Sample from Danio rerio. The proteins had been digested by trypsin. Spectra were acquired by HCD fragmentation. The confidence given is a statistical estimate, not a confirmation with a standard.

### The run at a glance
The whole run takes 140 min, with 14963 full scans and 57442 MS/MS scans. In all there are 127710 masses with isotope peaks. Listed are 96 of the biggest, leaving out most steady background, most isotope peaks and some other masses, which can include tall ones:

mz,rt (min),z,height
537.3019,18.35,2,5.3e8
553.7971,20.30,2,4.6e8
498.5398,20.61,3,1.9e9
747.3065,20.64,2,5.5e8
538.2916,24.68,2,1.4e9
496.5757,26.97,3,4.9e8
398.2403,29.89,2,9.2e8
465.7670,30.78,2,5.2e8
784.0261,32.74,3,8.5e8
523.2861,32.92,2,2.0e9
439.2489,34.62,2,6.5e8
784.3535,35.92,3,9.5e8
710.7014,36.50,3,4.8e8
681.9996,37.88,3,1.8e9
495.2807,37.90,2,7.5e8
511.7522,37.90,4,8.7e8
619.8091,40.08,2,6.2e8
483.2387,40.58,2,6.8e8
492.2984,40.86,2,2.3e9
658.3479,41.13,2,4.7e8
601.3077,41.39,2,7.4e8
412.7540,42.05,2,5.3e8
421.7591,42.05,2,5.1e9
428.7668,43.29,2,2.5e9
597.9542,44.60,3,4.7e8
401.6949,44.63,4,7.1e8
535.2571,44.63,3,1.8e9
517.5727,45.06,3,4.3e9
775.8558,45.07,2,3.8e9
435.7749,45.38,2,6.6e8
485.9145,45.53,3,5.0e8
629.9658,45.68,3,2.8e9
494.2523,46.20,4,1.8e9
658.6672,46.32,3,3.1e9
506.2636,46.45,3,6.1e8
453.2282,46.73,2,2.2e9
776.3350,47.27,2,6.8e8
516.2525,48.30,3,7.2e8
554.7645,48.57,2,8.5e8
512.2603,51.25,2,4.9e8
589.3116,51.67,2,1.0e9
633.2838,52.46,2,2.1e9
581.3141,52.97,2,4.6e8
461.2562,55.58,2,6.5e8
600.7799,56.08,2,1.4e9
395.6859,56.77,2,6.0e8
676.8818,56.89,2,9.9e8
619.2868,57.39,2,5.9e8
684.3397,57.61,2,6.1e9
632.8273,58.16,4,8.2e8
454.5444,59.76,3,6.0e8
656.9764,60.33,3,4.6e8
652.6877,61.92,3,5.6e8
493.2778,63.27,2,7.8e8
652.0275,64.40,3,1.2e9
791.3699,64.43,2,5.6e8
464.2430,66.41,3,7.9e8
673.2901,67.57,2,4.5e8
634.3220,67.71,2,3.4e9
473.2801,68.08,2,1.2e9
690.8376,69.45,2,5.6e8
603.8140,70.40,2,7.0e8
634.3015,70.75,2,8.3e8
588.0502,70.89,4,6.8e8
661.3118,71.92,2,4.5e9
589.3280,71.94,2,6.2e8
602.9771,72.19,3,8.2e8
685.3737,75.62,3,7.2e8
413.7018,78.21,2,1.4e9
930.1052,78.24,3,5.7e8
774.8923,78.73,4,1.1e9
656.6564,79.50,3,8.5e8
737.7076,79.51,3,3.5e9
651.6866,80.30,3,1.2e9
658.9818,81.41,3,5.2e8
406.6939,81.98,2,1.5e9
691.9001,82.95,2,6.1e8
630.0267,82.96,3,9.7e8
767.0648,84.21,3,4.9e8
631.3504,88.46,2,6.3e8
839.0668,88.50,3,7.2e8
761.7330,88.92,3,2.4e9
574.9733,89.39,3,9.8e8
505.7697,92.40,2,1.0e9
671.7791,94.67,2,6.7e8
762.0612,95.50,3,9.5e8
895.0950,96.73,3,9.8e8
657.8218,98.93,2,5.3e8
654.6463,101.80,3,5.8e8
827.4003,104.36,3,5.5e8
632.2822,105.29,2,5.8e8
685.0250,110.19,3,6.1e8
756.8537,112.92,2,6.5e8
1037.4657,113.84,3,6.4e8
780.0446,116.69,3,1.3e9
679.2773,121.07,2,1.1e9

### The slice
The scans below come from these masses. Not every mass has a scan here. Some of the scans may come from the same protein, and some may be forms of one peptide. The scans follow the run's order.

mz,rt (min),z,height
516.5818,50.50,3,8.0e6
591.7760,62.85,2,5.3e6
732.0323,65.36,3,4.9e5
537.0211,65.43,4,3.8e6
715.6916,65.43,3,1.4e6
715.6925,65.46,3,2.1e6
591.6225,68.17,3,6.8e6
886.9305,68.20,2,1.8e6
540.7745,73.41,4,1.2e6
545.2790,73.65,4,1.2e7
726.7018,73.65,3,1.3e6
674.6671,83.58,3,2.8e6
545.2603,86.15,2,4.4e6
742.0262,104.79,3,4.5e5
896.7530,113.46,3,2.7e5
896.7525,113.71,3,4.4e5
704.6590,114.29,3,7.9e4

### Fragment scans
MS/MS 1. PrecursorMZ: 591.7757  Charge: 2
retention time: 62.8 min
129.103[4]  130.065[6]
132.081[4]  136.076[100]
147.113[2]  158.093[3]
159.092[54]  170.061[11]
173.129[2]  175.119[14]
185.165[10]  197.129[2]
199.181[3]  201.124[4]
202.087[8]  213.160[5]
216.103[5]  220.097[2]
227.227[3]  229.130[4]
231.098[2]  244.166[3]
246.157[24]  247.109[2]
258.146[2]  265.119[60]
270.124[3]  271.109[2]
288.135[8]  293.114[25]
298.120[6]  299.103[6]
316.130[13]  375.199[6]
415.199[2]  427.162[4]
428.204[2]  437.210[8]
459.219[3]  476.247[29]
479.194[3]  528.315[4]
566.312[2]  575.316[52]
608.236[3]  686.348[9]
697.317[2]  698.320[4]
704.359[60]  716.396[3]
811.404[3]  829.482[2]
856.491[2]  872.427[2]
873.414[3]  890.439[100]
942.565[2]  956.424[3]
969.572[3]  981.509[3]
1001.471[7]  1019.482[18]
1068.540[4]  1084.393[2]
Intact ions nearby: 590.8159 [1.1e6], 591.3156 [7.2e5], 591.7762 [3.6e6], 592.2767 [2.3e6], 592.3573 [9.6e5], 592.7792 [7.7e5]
Assigned peaks: 136.076 = imm(Y), 158.093 = y1-NH3, 159.092 = imm(W), 173.129 = internal VT-CO, 175.119 = y1, 201.124 = internal VT, 229.130 = y2-NH3, 231.098 = internal TE, 246.157 = y2, 265.119 = a2, 288.135 = internal EW-CO, 293.114 = b2, 298.120 = internal EW-H2O, 316.130 = internal EW, 375.199 = y3, 415.199 = internal WEV, 437.210 = y7-NH3 2+, 459.219 = y4-NH3, 476.247 = y4, 479.194 = b3, 575.316 = y5, 608.236 = b4, 686.348 = y6-H2O, 704.359 = y6, 872.427 = y7-H2O, 873.414 = y7-NH3, 890.439 = y7, 1001.471 = y8-H2O, 1019.482 = y8
Proposed peptide: YEWEVTEAR (very high, 99%)
Protein: Elongation factor 2b (eef2b, Q6P3J5)
Apparently also in the isolation window: QLLISTPGNIK, charge 2, m/z 592.36; its peaks: 147.113 = y1, 528.315 = y5, 716.396 = y7, 829.482 = y8, 942.565 = y9

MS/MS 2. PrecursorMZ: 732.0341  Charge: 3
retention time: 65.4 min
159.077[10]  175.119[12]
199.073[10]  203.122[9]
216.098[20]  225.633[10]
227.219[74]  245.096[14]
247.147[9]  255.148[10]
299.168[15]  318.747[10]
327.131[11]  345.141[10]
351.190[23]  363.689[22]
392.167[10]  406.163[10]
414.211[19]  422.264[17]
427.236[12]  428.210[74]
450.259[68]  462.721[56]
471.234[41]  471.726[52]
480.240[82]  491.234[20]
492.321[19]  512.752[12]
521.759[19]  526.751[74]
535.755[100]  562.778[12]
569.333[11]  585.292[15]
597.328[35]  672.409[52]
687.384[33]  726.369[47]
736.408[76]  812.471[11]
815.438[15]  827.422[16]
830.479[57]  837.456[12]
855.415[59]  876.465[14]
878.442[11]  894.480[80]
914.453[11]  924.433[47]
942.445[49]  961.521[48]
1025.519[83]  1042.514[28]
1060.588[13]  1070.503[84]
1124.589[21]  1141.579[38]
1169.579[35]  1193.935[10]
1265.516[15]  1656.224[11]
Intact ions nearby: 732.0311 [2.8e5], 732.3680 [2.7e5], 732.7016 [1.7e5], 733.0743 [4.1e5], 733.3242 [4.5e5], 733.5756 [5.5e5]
Assigned peaks: 159.077 = internal GT, 216.098 = internal SQ, 225.633 = b4 2+, 245.096 = internal PM(+15.99), 247.147 = internal VF, 299.168 = b5 2+, 327.131 = internal ESQ-H2O, 345.141 = internal ESQ, 351.190 = b3, 363.689 = b6 2+, 392.167 = internal PM(+15.99)F, 406.163 = internal FEE, 422.264 = a4, 428.210 = b7 2+, 450.259 = b4, 462.721 = b8-H2O 2+, 471.726 = b8 2+, 491.234 = internal PM(+15.99)FV, 492.321 = y4, 526.751 = b9-H2O 2+, 535.755 = b9 2+, 569.333 = a5, 585.292 = b10 2+, 597.328 = b5, 672.409 = y6-CH4SO, 726.369 = b6, 736.408 = y6, 827.422 = a7, 830.479 = y8-CH4SO, 837.456 = y7, 855.415 = b7, 876.465 = y8-H2O, 894.480 = y8, 914.453 = a8, 924.433 = b8-H2O, 942.445 = b8, 961.521 = y9-CH4SO, 1025.519 = y9, 1042.514 = a9, 1060.588 = y10-CH4SO, 1070.503 = b9, 1124.589 = y10, 1141.579 = a10, 1169.579 = b10
Proposed peptide: RGHVFEESQVMGTPM(+15.99)FVVK (very high, 99%)
Protein: Elongation factor 2b (eef2b, Q6P3J5)

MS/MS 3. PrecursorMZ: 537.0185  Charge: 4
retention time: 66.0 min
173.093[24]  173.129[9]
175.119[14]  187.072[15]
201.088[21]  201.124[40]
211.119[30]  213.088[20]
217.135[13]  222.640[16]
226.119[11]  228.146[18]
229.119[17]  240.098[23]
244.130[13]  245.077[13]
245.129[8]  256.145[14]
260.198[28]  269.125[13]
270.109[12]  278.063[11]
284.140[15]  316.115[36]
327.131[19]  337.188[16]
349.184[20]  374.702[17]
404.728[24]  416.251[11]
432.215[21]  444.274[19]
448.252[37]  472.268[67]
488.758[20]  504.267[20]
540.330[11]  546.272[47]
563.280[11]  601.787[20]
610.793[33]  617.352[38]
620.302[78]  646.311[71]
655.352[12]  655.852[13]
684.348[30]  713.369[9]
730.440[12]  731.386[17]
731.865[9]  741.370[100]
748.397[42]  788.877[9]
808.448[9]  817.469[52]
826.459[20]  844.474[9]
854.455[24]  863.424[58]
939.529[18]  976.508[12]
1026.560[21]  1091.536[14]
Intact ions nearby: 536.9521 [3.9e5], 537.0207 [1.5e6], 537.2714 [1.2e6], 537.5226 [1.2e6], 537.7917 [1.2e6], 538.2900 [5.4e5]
Assigned peaks: 173.093 = internal AE-CO, 175.119 = y1, 201.088 = internal AE, 201.124 = internal DI-CO, 211.119 = b2-NH3, 213.088 = internal PD, 217.135 = internal PF-CO, 228.146 = b2, 229.119 = internal DI, 244.130 = internal DK, 245.077 = internal ED, 245.129 = internal PF, 270.109 = internal PDG, 316.115 = internal AED, 349.184 = y3, 374.702 = y7 2+, 432.215 = y8 2+, 444.274 = a4, 448.252 = y4, 472.268 = b4, 488.758 = y9 2+, 546.272 = y10 2+, 563.280 = y5, 601.787 = y11-H2O 2+, 610.793 = y11 2+, 620.302 = y6, 646.311 = y12 2+, 684.348 = b6, 741.370 = b7, 748.397 = y7, 788.877 = y15 2+, 826.459 = a8, 854.455 = b8, 863.424 = y8, 976.508 = y9, 1091.536 = y10
Proposed peptide: ARPFPDGLAEDIDKGDVSSR (very high, 99%)
Protein: Elongation factor 2b (eef2b, Q6P3J5)

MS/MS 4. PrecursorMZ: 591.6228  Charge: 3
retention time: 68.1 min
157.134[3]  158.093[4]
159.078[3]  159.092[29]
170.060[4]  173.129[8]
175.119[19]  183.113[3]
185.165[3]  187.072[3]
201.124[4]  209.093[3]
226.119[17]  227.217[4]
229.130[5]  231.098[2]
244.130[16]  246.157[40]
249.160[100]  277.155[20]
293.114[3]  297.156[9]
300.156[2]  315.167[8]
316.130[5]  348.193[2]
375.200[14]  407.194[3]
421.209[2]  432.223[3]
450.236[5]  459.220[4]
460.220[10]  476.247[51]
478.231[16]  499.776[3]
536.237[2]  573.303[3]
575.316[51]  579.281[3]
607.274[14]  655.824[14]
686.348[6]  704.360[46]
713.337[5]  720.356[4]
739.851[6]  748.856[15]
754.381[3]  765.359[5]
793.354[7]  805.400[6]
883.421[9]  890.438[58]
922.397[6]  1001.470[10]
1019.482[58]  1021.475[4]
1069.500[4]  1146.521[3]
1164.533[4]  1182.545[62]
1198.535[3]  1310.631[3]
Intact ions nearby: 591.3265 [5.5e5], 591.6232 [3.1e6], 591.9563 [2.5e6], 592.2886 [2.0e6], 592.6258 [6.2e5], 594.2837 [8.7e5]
Against scan 1, this peptide measures about 590.31 Da heavier. Recurring here: scan 1's y1, y2, y3, y4, y5, y6, y7 and y8. Moved by the same mass: that scan's b2 to 883.421 (b7 here), b3 to 1069.500 (b8 here), b4 to 1198.535 (b9 here).
Assigned peaks: 158.093 = y1-NH3, 159.078 = internal AD-CO, 159.092 = imm(W), 173.129 = internal VT-CO, 175.119 = y1, 183.113 = internal VT-H2O, 187.072 = internal AD, 201.124 = internal VT, 229.130 = y2-NH3, 231.098 = internal TE, 244.130 = internal DK, 246.157 = y2, 249.160 = a2, 277.155 = b2, 293.114 = internal YE, 300.156 = internal LAD, 315.167 = internal ADK, 316.130 = internal EW, 348.193 = b3, 375.200 = y3, 407.194 = internal DKY, 421.209 = internal KYE, 459.220 = y4-NH3, 476.247 = y4, 478.231 = internal ADKY, 536.237 = internal DKYE, 573.303 = b5-H2O, 575.316 = y5, 655.824 = y10 2+, 686.348 = y6-H2O, 704.360 = y6, 713.337 = y11 2+, 739.851 = y12-H2O 2+, 748.856 = y12 2+, 754.381 = b6, 805.400 = y13 2+, 883.421 = b7, 890.438 = y7, 1001.470 = y8-H2O, 1019.482 = y8, 1069.500 = b8, 1164.533 = y9-H2O, 1182.545 = y9, 1198.535 = b9, 1310.631 = y10
Proposed peptide: YLADKYEWEVTEAR (very high, 99%)
Protein: Elongation factor 2b (eef2b, Q6P3J5)

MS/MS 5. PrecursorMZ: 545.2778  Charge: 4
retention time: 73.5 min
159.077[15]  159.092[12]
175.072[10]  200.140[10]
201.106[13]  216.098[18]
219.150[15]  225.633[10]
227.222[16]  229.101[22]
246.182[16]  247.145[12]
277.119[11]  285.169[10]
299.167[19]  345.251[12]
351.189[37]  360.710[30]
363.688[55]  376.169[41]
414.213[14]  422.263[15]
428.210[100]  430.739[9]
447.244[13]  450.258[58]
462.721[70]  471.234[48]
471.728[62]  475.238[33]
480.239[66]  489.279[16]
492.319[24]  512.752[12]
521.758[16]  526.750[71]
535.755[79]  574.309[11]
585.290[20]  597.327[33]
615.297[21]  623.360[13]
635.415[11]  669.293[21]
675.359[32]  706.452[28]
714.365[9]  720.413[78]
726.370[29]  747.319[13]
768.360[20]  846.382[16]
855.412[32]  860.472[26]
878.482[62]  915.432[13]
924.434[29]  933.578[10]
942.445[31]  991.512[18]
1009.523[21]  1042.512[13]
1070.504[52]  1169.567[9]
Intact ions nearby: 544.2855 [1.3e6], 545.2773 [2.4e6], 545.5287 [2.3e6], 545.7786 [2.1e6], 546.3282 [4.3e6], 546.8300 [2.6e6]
Against scan 2, the neutral mass is about 16.00 Da lighter. The peaks in common include that scan's b7 2+, b8, b8 2+, b9, b9 2+, b10, b10 2+ and y4. Shifted by that mass: that scan's y6 to 720.413, y8 to 878.482, y9 to 1009.523.
Assigned peaks: 159.077 = internal GT, 201.106 = internal PM-CO, 216.098 = internal SQ, 219.150 = internal VF-CO, 225.633 = b4 2+, 229.101 = internal PM, 246.182 = y2, 247.145 = internal VF, 277.119 = internal FE, 299.167 = b5 2+, 345.251 = y3, 351.189 = b3, 360.710 = y6 2+, 363.688 = b6 2+, 376.169 = internal PMF, 422.263 = a4, 428.210 = b7 2+, 430.739 = y8-H2O 2+, 450.258 = b4, 462.721 = b8-H2O 2+, 471.728 = b8 2+, 475.238 = internal PMFV, 492.319 = y4, 526.750 = b9-H2O 2+, 535.755 = b9 2+, 574.309 = internal PMFVV, 585.290 = b10 2+, 597.327 = b5, 623.360 = y5, 720.413 = y6, 726.370 = b6, 855.412 = b7, 860.472 = y8-H2O, 878.482 = y8, 924.434 = b8-H2O, 942.445 = b8, 991.512 = y9-H2O, 1009.523 = y9, 1042.512 = a9, 1070.504 = b9, 1169.567 = b10
Proposed peptide: RGHVFEESQVMGTPMFVVK (very high, 99%)
Protein: Elongation factor 2b (eef2b, Q6P3J5)

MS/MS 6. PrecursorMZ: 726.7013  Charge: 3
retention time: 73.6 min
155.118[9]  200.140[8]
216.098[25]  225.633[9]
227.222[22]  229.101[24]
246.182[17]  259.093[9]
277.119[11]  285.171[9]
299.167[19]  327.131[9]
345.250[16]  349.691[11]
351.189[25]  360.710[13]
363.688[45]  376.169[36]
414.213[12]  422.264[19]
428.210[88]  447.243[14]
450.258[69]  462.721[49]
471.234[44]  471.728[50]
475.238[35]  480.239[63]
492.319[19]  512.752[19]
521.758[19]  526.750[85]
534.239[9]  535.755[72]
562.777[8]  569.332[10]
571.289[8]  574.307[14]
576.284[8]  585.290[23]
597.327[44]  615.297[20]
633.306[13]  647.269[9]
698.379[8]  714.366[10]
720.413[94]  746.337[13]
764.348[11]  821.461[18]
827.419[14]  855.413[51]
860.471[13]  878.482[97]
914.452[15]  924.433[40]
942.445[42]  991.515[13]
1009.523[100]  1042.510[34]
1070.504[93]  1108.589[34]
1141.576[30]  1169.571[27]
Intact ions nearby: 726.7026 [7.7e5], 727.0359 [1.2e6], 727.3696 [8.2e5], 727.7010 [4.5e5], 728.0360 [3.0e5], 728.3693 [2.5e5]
Same neutral mass as scan 5, at another charge and at about the same time. The peaks in common include scan 5's b10 2+, y2, y3, y4, y6, y6 2+, y8 and y9.
Assigned peaks: 216.098 = internal SQ, 225.633 = b4 2+, 229.101 = internal PM, 246.182 = y2, 259.093 = internal EE, 277.119 = internal FE, 299.167 = b5 2+, 345.250 = y3, 351.189 = b3, 360.710 = y6 2+, 363.688 = b6 2+, 376.169 = internal PMF, 422.264 = a4, 428.210 = b7 2+, 450.258 = b4, 462.721 = b8-H2O 2+, 471.728 = b8 2+, 475.238 = internal PMFV, 492.319 = y4, 526.750 = b9-H2O 2+, 535.755 = b9 2+, 569.332 = a5, 574.307 = internal PMFVV, 576.284 = b10-H2O 2+, 585.290 = b10 2+, 597.327 = b5, 720.413 = y6, 821.461 = y7, 827.419 = a7, 855.413 = b7, 860.471 = y8-H2O, 878.482 = y8, 914.452 = y16 2+, 924.433 = b8-H2O, 942.445 = b8, 991.515 = y9-H2O, 1009.523 = y9, 1042.510 = a9, 1070.504 = b9, 1108.589 = y10, 1141.576 = a10, 1169.571 = b10
Proposed peptide: RGHVFEESQVMGTPMFVVK (very high, 99%)
Protein: Elongation factor 2b (eef2b, Q6P3J5)

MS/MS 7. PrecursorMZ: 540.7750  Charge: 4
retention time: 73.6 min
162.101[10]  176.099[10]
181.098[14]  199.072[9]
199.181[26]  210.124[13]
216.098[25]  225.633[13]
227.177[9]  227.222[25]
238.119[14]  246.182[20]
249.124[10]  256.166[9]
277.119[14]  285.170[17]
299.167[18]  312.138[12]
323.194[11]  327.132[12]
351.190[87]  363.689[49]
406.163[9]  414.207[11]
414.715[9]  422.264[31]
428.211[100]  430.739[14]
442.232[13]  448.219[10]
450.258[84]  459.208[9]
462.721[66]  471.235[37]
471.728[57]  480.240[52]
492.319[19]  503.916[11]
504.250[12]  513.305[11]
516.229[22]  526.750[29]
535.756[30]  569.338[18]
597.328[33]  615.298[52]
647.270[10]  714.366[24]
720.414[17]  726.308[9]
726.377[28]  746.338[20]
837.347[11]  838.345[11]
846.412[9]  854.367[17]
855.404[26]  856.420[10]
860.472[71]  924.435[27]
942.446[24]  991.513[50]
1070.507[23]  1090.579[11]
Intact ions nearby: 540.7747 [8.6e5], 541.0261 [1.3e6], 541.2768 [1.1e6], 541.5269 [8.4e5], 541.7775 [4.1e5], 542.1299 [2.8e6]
Relative to scan 6, this peptide measures about 18.01 Da lighter. Shared peaks include that scan's b7 2+, b8, b8 2+, b9, b9 2+, y2, y4 and y6. Shifted by that mass: that scan's y8 to 860.472, y9 to 991.513, y10 to 1090.579.
Assigned peaks: 176.099 = b3 2+, 181.098 = internal T(-18.01)P, 216.098 = internal SQ, 225.633 = b4 2+, 238.119 = internal GT(-18.01)P, 246.182 = y2, 249.124 = internal FE-CO, 277.119 = internal FE, 299.167 = b5 2+, 312.138 = internal T(-18.01)PM, 323.194 = a3, 351.190 = b3, 363.689 = b6 2+, 406.163 = internal FEE, 422.264 = a4, 428.211 = b7 2+, 430.739 = y8 2+, 450.258 = b4, 459.208 = internal T(-18.01)PMF, 462.721 = b8-H2O 2+, 471.728 = b8 2+, 492.319 = y4, 526.750 = b9-H2O 2+, 535.756 = b9 2+, 597.328 = b5, 720.414 = y6, 726.377 = b6, 860.472 = y8, 924.435 = b8-H2O, 942.446 = b8, 991.513 = y9, 1070.507 = b9, 1090.579 = y10
Proposed peptide: RGHVFEESQVMGT(-18.01)PMFVVK (high, 85%)
Protein: Elongation factor 2b (eef2b, Q6P3J5)

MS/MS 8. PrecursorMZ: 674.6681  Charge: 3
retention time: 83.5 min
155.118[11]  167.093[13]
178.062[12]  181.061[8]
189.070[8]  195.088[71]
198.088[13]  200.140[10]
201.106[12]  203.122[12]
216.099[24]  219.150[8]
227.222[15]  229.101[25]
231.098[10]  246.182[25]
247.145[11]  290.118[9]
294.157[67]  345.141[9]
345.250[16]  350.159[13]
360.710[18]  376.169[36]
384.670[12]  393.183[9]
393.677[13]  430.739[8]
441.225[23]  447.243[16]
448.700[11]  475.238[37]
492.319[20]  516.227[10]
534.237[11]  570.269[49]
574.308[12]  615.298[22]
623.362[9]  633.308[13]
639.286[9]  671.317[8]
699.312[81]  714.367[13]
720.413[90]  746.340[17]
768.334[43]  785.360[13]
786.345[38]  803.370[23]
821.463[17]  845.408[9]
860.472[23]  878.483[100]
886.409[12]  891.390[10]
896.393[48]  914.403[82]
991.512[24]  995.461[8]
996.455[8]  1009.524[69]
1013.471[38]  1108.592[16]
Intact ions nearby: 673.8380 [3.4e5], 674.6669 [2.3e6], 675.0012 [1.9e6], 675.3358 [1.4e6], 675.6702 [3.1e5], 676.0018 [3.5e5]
Against scan 6, this peptide measures about 156.10 Da lighter. Recurring here: scan 6's y3, y4, y6, y6 2+, y7, y8, y9 and y10. Shifted by that mass, divided by the ion's charge: that scan's b3 to 195.088 (b2 here), b4 to 294.157 (b3 here), b5 to 441.225 (b4 here), b7 to 699.312 (b6 here), b7 2+ to 350.159 (b6 2+ here).
Assigned peaks: 167.093 = a2, 189.070 = internal MG, 195.088 = b2, 198.088 = internal SQ-H2O, 201.106 = internal PM-CO, 216.099 = internal SQ, 219.150 = internal VF-CO, 229.101 = internal PM, 246.182 = y2, 247.145 = internal VF, 290.118 = internal MGT, 294.157 = b3, 345.141 = internal ESQ, 345.250 = y3, 350.159 = b6 2+, 360.710 = y6 2+, 376.169 = internal PMF, 384.670 = b7-H2O 2+, 393.677 = b7 2+, 430.739 = y8-H2O 2+, 441.225 = b4, 448.700 = b8-H2O 2+, 475.238 = internal PMFV, 492.319 = y4, 570.269 = b5, 574.308 = internal PMFVV, 623.362 = y5, 671.317 = a6, 699.312 = b6, 720.413 = y6, 768.334 = b7-H2O, 786.345 = b7, 821.463 = y7, 860.472 = y8-H2O, 878.483 = y8, 886.409 = a8, 896.393 = b8-H2O, 914.403 = b8, 991.512 = y9-H2O, 995.461 = b9-H2O, 1009.524 = y9, 1013.471 = b9, 1108.592 = y10
Proposed peptide: GHVFEESQVMGTPMFVVK (very high, 99%)
Protein: Elongation factor 2b (eef2b, Q6P3J5)

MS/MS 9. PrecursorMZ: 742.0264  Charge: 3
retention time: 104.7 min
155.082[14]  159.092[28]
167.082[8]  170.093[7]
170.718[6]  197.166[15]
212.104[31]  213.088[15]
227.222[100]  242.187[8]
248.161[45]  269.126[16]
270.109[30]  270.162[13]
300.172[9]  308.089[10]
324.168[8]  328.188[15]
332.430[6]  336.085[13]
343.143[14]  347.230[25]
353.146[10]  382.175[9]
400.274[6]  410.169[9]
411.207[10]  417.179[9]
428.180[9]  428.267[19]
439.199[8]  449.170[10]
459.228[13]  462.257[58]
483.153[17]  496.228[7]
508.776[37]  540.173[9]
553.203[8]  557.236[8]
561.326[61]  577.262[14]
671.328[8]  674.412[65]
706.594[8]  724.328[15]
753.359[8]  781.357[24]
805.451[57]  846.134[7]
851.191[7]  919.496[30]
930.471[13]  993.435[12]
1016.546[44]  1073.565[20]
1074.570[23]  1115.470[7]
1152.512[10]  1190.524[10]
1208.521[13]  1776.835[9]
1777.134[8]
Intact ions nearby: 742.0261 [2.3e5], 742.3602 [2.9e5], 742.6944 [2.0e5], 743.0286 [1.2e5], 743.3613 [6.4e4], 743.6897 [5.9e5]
Assigned peaks: 155.082 = internal GP, 159.092 = imm(W), 212.104 = internal PN, 213.088 = internal PD, 242.187 = b2, 248.161 = y2, 269.126 = internal GPN, 270.109 = internal GPD, 300.172 = internal IW, 308.089 = internal WC[+45.9877]-CO, 328.188 = internal LVD, 336.085 = internal WC[+45.9877], 343.143 = internal PNM, 347.230 = y3, 382.175 = b6-H2O 2+, 400.274 = a3, 417.179 = internal FGPD, 428.180 = internal PDGTG, 428.267 = b3, 449.170 = internal IWC[+45.9877], 459.228 = internal MLVD, 462.257 = y4, 483.153 = internal WC[+45.9877]F, 508.776 = y9 2+, 540.173 = internal WC[+45.9877]FG, 561.326 = y5, 577.262 = b4, 674.412 = y6, 724.328 = b5, 753.359 = a6, 781.357 = b6, 805.451 = y7, 919.496 = y8, 993.435 = b8, 1016.546 = y9, 1073.565 = y10, 1074.570 = y10 13C, 1190.524 = b11-H2O, 1208.521 = b11
Proposed peptide: KIWC[+45.9877]FGPDGTGPNMLVDVTK (high, 90%)
Protein: Elongation factor 2b (eef2b, Q6P3J5)

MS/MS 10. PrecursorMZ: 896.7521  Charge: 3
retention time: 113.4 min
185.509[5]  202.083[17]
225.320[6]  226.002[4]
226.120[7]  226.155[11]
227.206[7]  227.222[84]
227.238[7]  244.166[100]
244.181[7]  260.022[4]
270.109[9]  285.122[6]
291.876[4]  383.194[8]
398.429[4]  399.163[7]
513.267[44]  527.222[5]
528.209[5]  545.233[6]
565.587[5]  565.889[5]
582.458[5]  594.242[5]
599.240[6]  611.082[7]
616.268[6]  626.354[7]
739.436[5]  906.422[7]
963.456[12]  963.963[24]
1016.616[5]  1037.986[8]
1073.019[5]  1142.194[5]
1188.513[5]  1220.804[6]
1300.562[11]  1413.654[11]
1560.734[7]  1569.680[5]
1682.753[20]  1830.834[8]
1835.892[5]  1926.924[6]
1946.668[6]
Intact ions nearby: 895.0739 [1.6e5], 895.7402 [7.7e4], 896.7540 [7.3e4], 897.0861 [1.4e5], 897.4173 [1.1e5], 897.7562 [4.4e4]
Assigned peaks: 202.083 = b2, 226.120 = internal PQ, 226.155 = y2-H2O, 244.166 = y2, 270.109 = internal PGD, 285.122 = b3-H2O, 383.194 = internal LPGD, 399.163 = b5-H2O, 513.267 = y5, 527.222 = b6-H2O, 528.209 = b6-NH3, 545.233 = b6, 599.240 = b7-NH3, 616.268 = b7, 626.354 = y6, 739.436 = y7, 906.422 = y15-NH3 2+, 963.456 = y16 2+, 963.963 = y16 2+ 13C
Proposed peptide: SNTGGQAFPQC[+45.9877]VFDHWQILPGDPK (high, 90%)
Protein: Elongation factor 2b (eef2b, Q6P3J5)

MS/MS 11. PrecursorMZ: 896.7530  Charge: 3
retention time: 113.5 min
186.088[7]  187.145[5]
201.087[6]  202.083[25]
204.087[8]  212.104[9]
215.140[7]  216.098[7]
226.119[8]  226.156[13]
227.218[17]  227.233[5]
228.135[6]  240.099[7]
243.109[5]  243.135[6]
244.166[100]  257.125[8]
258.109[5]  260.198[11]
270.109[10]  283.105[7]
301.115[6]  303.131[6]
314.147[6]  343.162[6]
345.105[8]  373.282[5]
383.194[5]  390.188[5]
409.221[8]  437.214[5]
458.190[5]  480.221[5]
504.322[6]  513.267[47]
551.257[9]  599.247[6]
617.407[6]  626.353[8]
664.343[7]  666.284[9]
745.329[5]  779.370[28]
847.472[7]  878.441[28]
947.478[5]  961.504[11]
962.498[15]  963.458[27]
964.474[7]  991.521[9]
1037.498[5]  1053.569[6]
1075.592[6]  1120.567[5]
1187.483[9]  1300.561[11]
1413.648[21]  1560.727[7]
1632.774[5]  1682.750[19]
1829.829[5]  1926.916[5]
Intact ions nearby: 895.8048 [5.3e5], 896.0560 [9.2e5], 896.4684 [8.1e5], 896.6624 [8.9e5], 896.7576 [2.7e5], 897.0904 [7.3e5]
The same precursor as scan 10 and at about the same time. Shared peaks include that scan's b2, y2, y5, y6 and y16 2+.
Assigned peaks: 202.083 = b2, 216.098 = internal TGG, 226.156 = y2-H2O, 243.109 = internal GGQ, 244.166 = y2, 257.125 = internal GQA, 270.109 = internal PGD, 303.131 = b3, 314.147 = internal GGQA, 383.194 = internal LPGD, 513.267 = y5, 599.247 = b7-NH3, 626.353 = y6, 745.329 = b8-H2O, 963.458 = y16 2+, 1053.569 = y9
Proposed peptide: SNTGGQAFPQC[+45.9877]VFDHWQILPGDPK (high, 90%)
Protein: Elongation factor 2b (eef2b, Q6P3J5)
Apparently also in the isolation window: LGEHNIDVLEGNEQFINAAKIITHPNFNGNTLDNDIMLIK, charge 5, m/z 895.86; its peaks: 260.198 = y2, 373.282 = y3, 437.214 = b4, 504.322 = y4, 551.257 = b5, 617.407 = y5, 664.343 = b6, 779.370 = b7, 878.441 = b8, 961.504 = y8, 991.521 = b9, 1120.567 = b10

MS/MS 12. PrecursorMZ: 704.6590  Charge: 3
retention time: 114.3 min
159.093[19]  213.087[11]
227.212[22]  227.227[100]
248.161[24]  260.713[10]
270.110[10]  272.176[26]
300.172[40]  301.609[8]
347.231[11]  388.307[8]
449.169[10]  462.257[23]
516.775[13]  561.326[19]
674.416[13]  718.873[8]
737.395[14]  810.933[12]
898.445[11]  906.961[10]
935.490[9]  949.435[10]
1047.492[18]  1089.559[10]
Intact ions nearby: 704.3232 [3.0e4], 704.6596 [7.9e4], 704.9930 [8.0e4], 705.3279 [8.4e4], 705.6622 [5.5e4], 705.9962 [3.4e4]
Relative to scan 9, the neutral mass is about 112.10 Da lighter. Shared peaks include scan 9's y2, y3, y4, y5 and y6.
Assigned peaks: 159.093 = imm(W), 213.087 = internal PD, 248.161 = y2, 270.110 = internal GPD, 272.176 = a2, 300.172 = b2, 347.231 = y3, 449.169 = b3, 462.257 = y4, 516.775 = y9 2+, 561.326 = y5, 674.416 = y6, 935.490 = y8, 1089.559 = y10
Proposed peptide: IWC[+45.9877]FGPDGTGPNM[+15.9949]LVDVTK (high, 90%)
Protein: Elongation factor 2b (eef2b, Q6P3J5)

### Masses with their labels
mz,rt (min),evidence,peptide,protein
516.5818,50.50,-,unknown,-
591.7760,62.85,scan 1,YEWEVTEAR,eef2b
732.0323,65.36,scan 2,RGHVFEESQVMGTPM(+15.99)FVVK,eef2b
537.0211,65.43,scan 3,ARPFPDGLAEDIDKGDVSSR,eef2b
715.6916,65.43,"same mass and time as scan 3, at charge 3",ARPFPDGLAEDIDKGDVSSR,eef2b
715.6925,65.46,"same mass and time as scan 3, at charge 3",ARPFPDGLAEDIDKGDVSSR,eef2b
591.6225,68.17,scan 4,YLADKYEWEVTEAR,eef2b
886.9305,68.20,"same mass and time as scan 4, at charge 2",YLADKYEWEVTEAR,eef2b
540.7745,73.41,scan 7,RGHVFEESQVMGT(-18.01)PMFVVK,eef2b
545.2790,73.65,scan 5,RGHVFEESQVMGTPMFVVK,eef2b
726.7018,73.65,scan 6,RGHVFEESQVMGTPMFVVK,eef2b
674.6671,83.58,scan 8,GHVFEESQVMGTPMFVVK,eef2b
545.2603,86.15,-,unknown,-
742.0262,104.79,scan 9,KIWC[+45.9877]FGPDGTGPNMLVDVTK,eef2b
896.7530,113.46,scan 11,SNTGGQAFPQC[+45.9877]VFDHWQILPGDPK,eef2b
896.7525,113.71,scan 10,SNTGGQAFPQC[+45.9877]VFDHWQILPGDPK,eef2b
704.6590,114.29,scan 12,IWC[+45.9877]FGPDGTGPNM[+15.9949]LVDVTK,eef2b

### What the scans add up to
- Scans 1, 2, 3, 4, 5, 6, 7, 8, 9, 10, 11 and 12: 8 peptides of Elongation factor 2b (eef2b, Q6P3J5). These scans cover residues 606-625, 634-667, 767-785 and 802-825 of its 858 residues.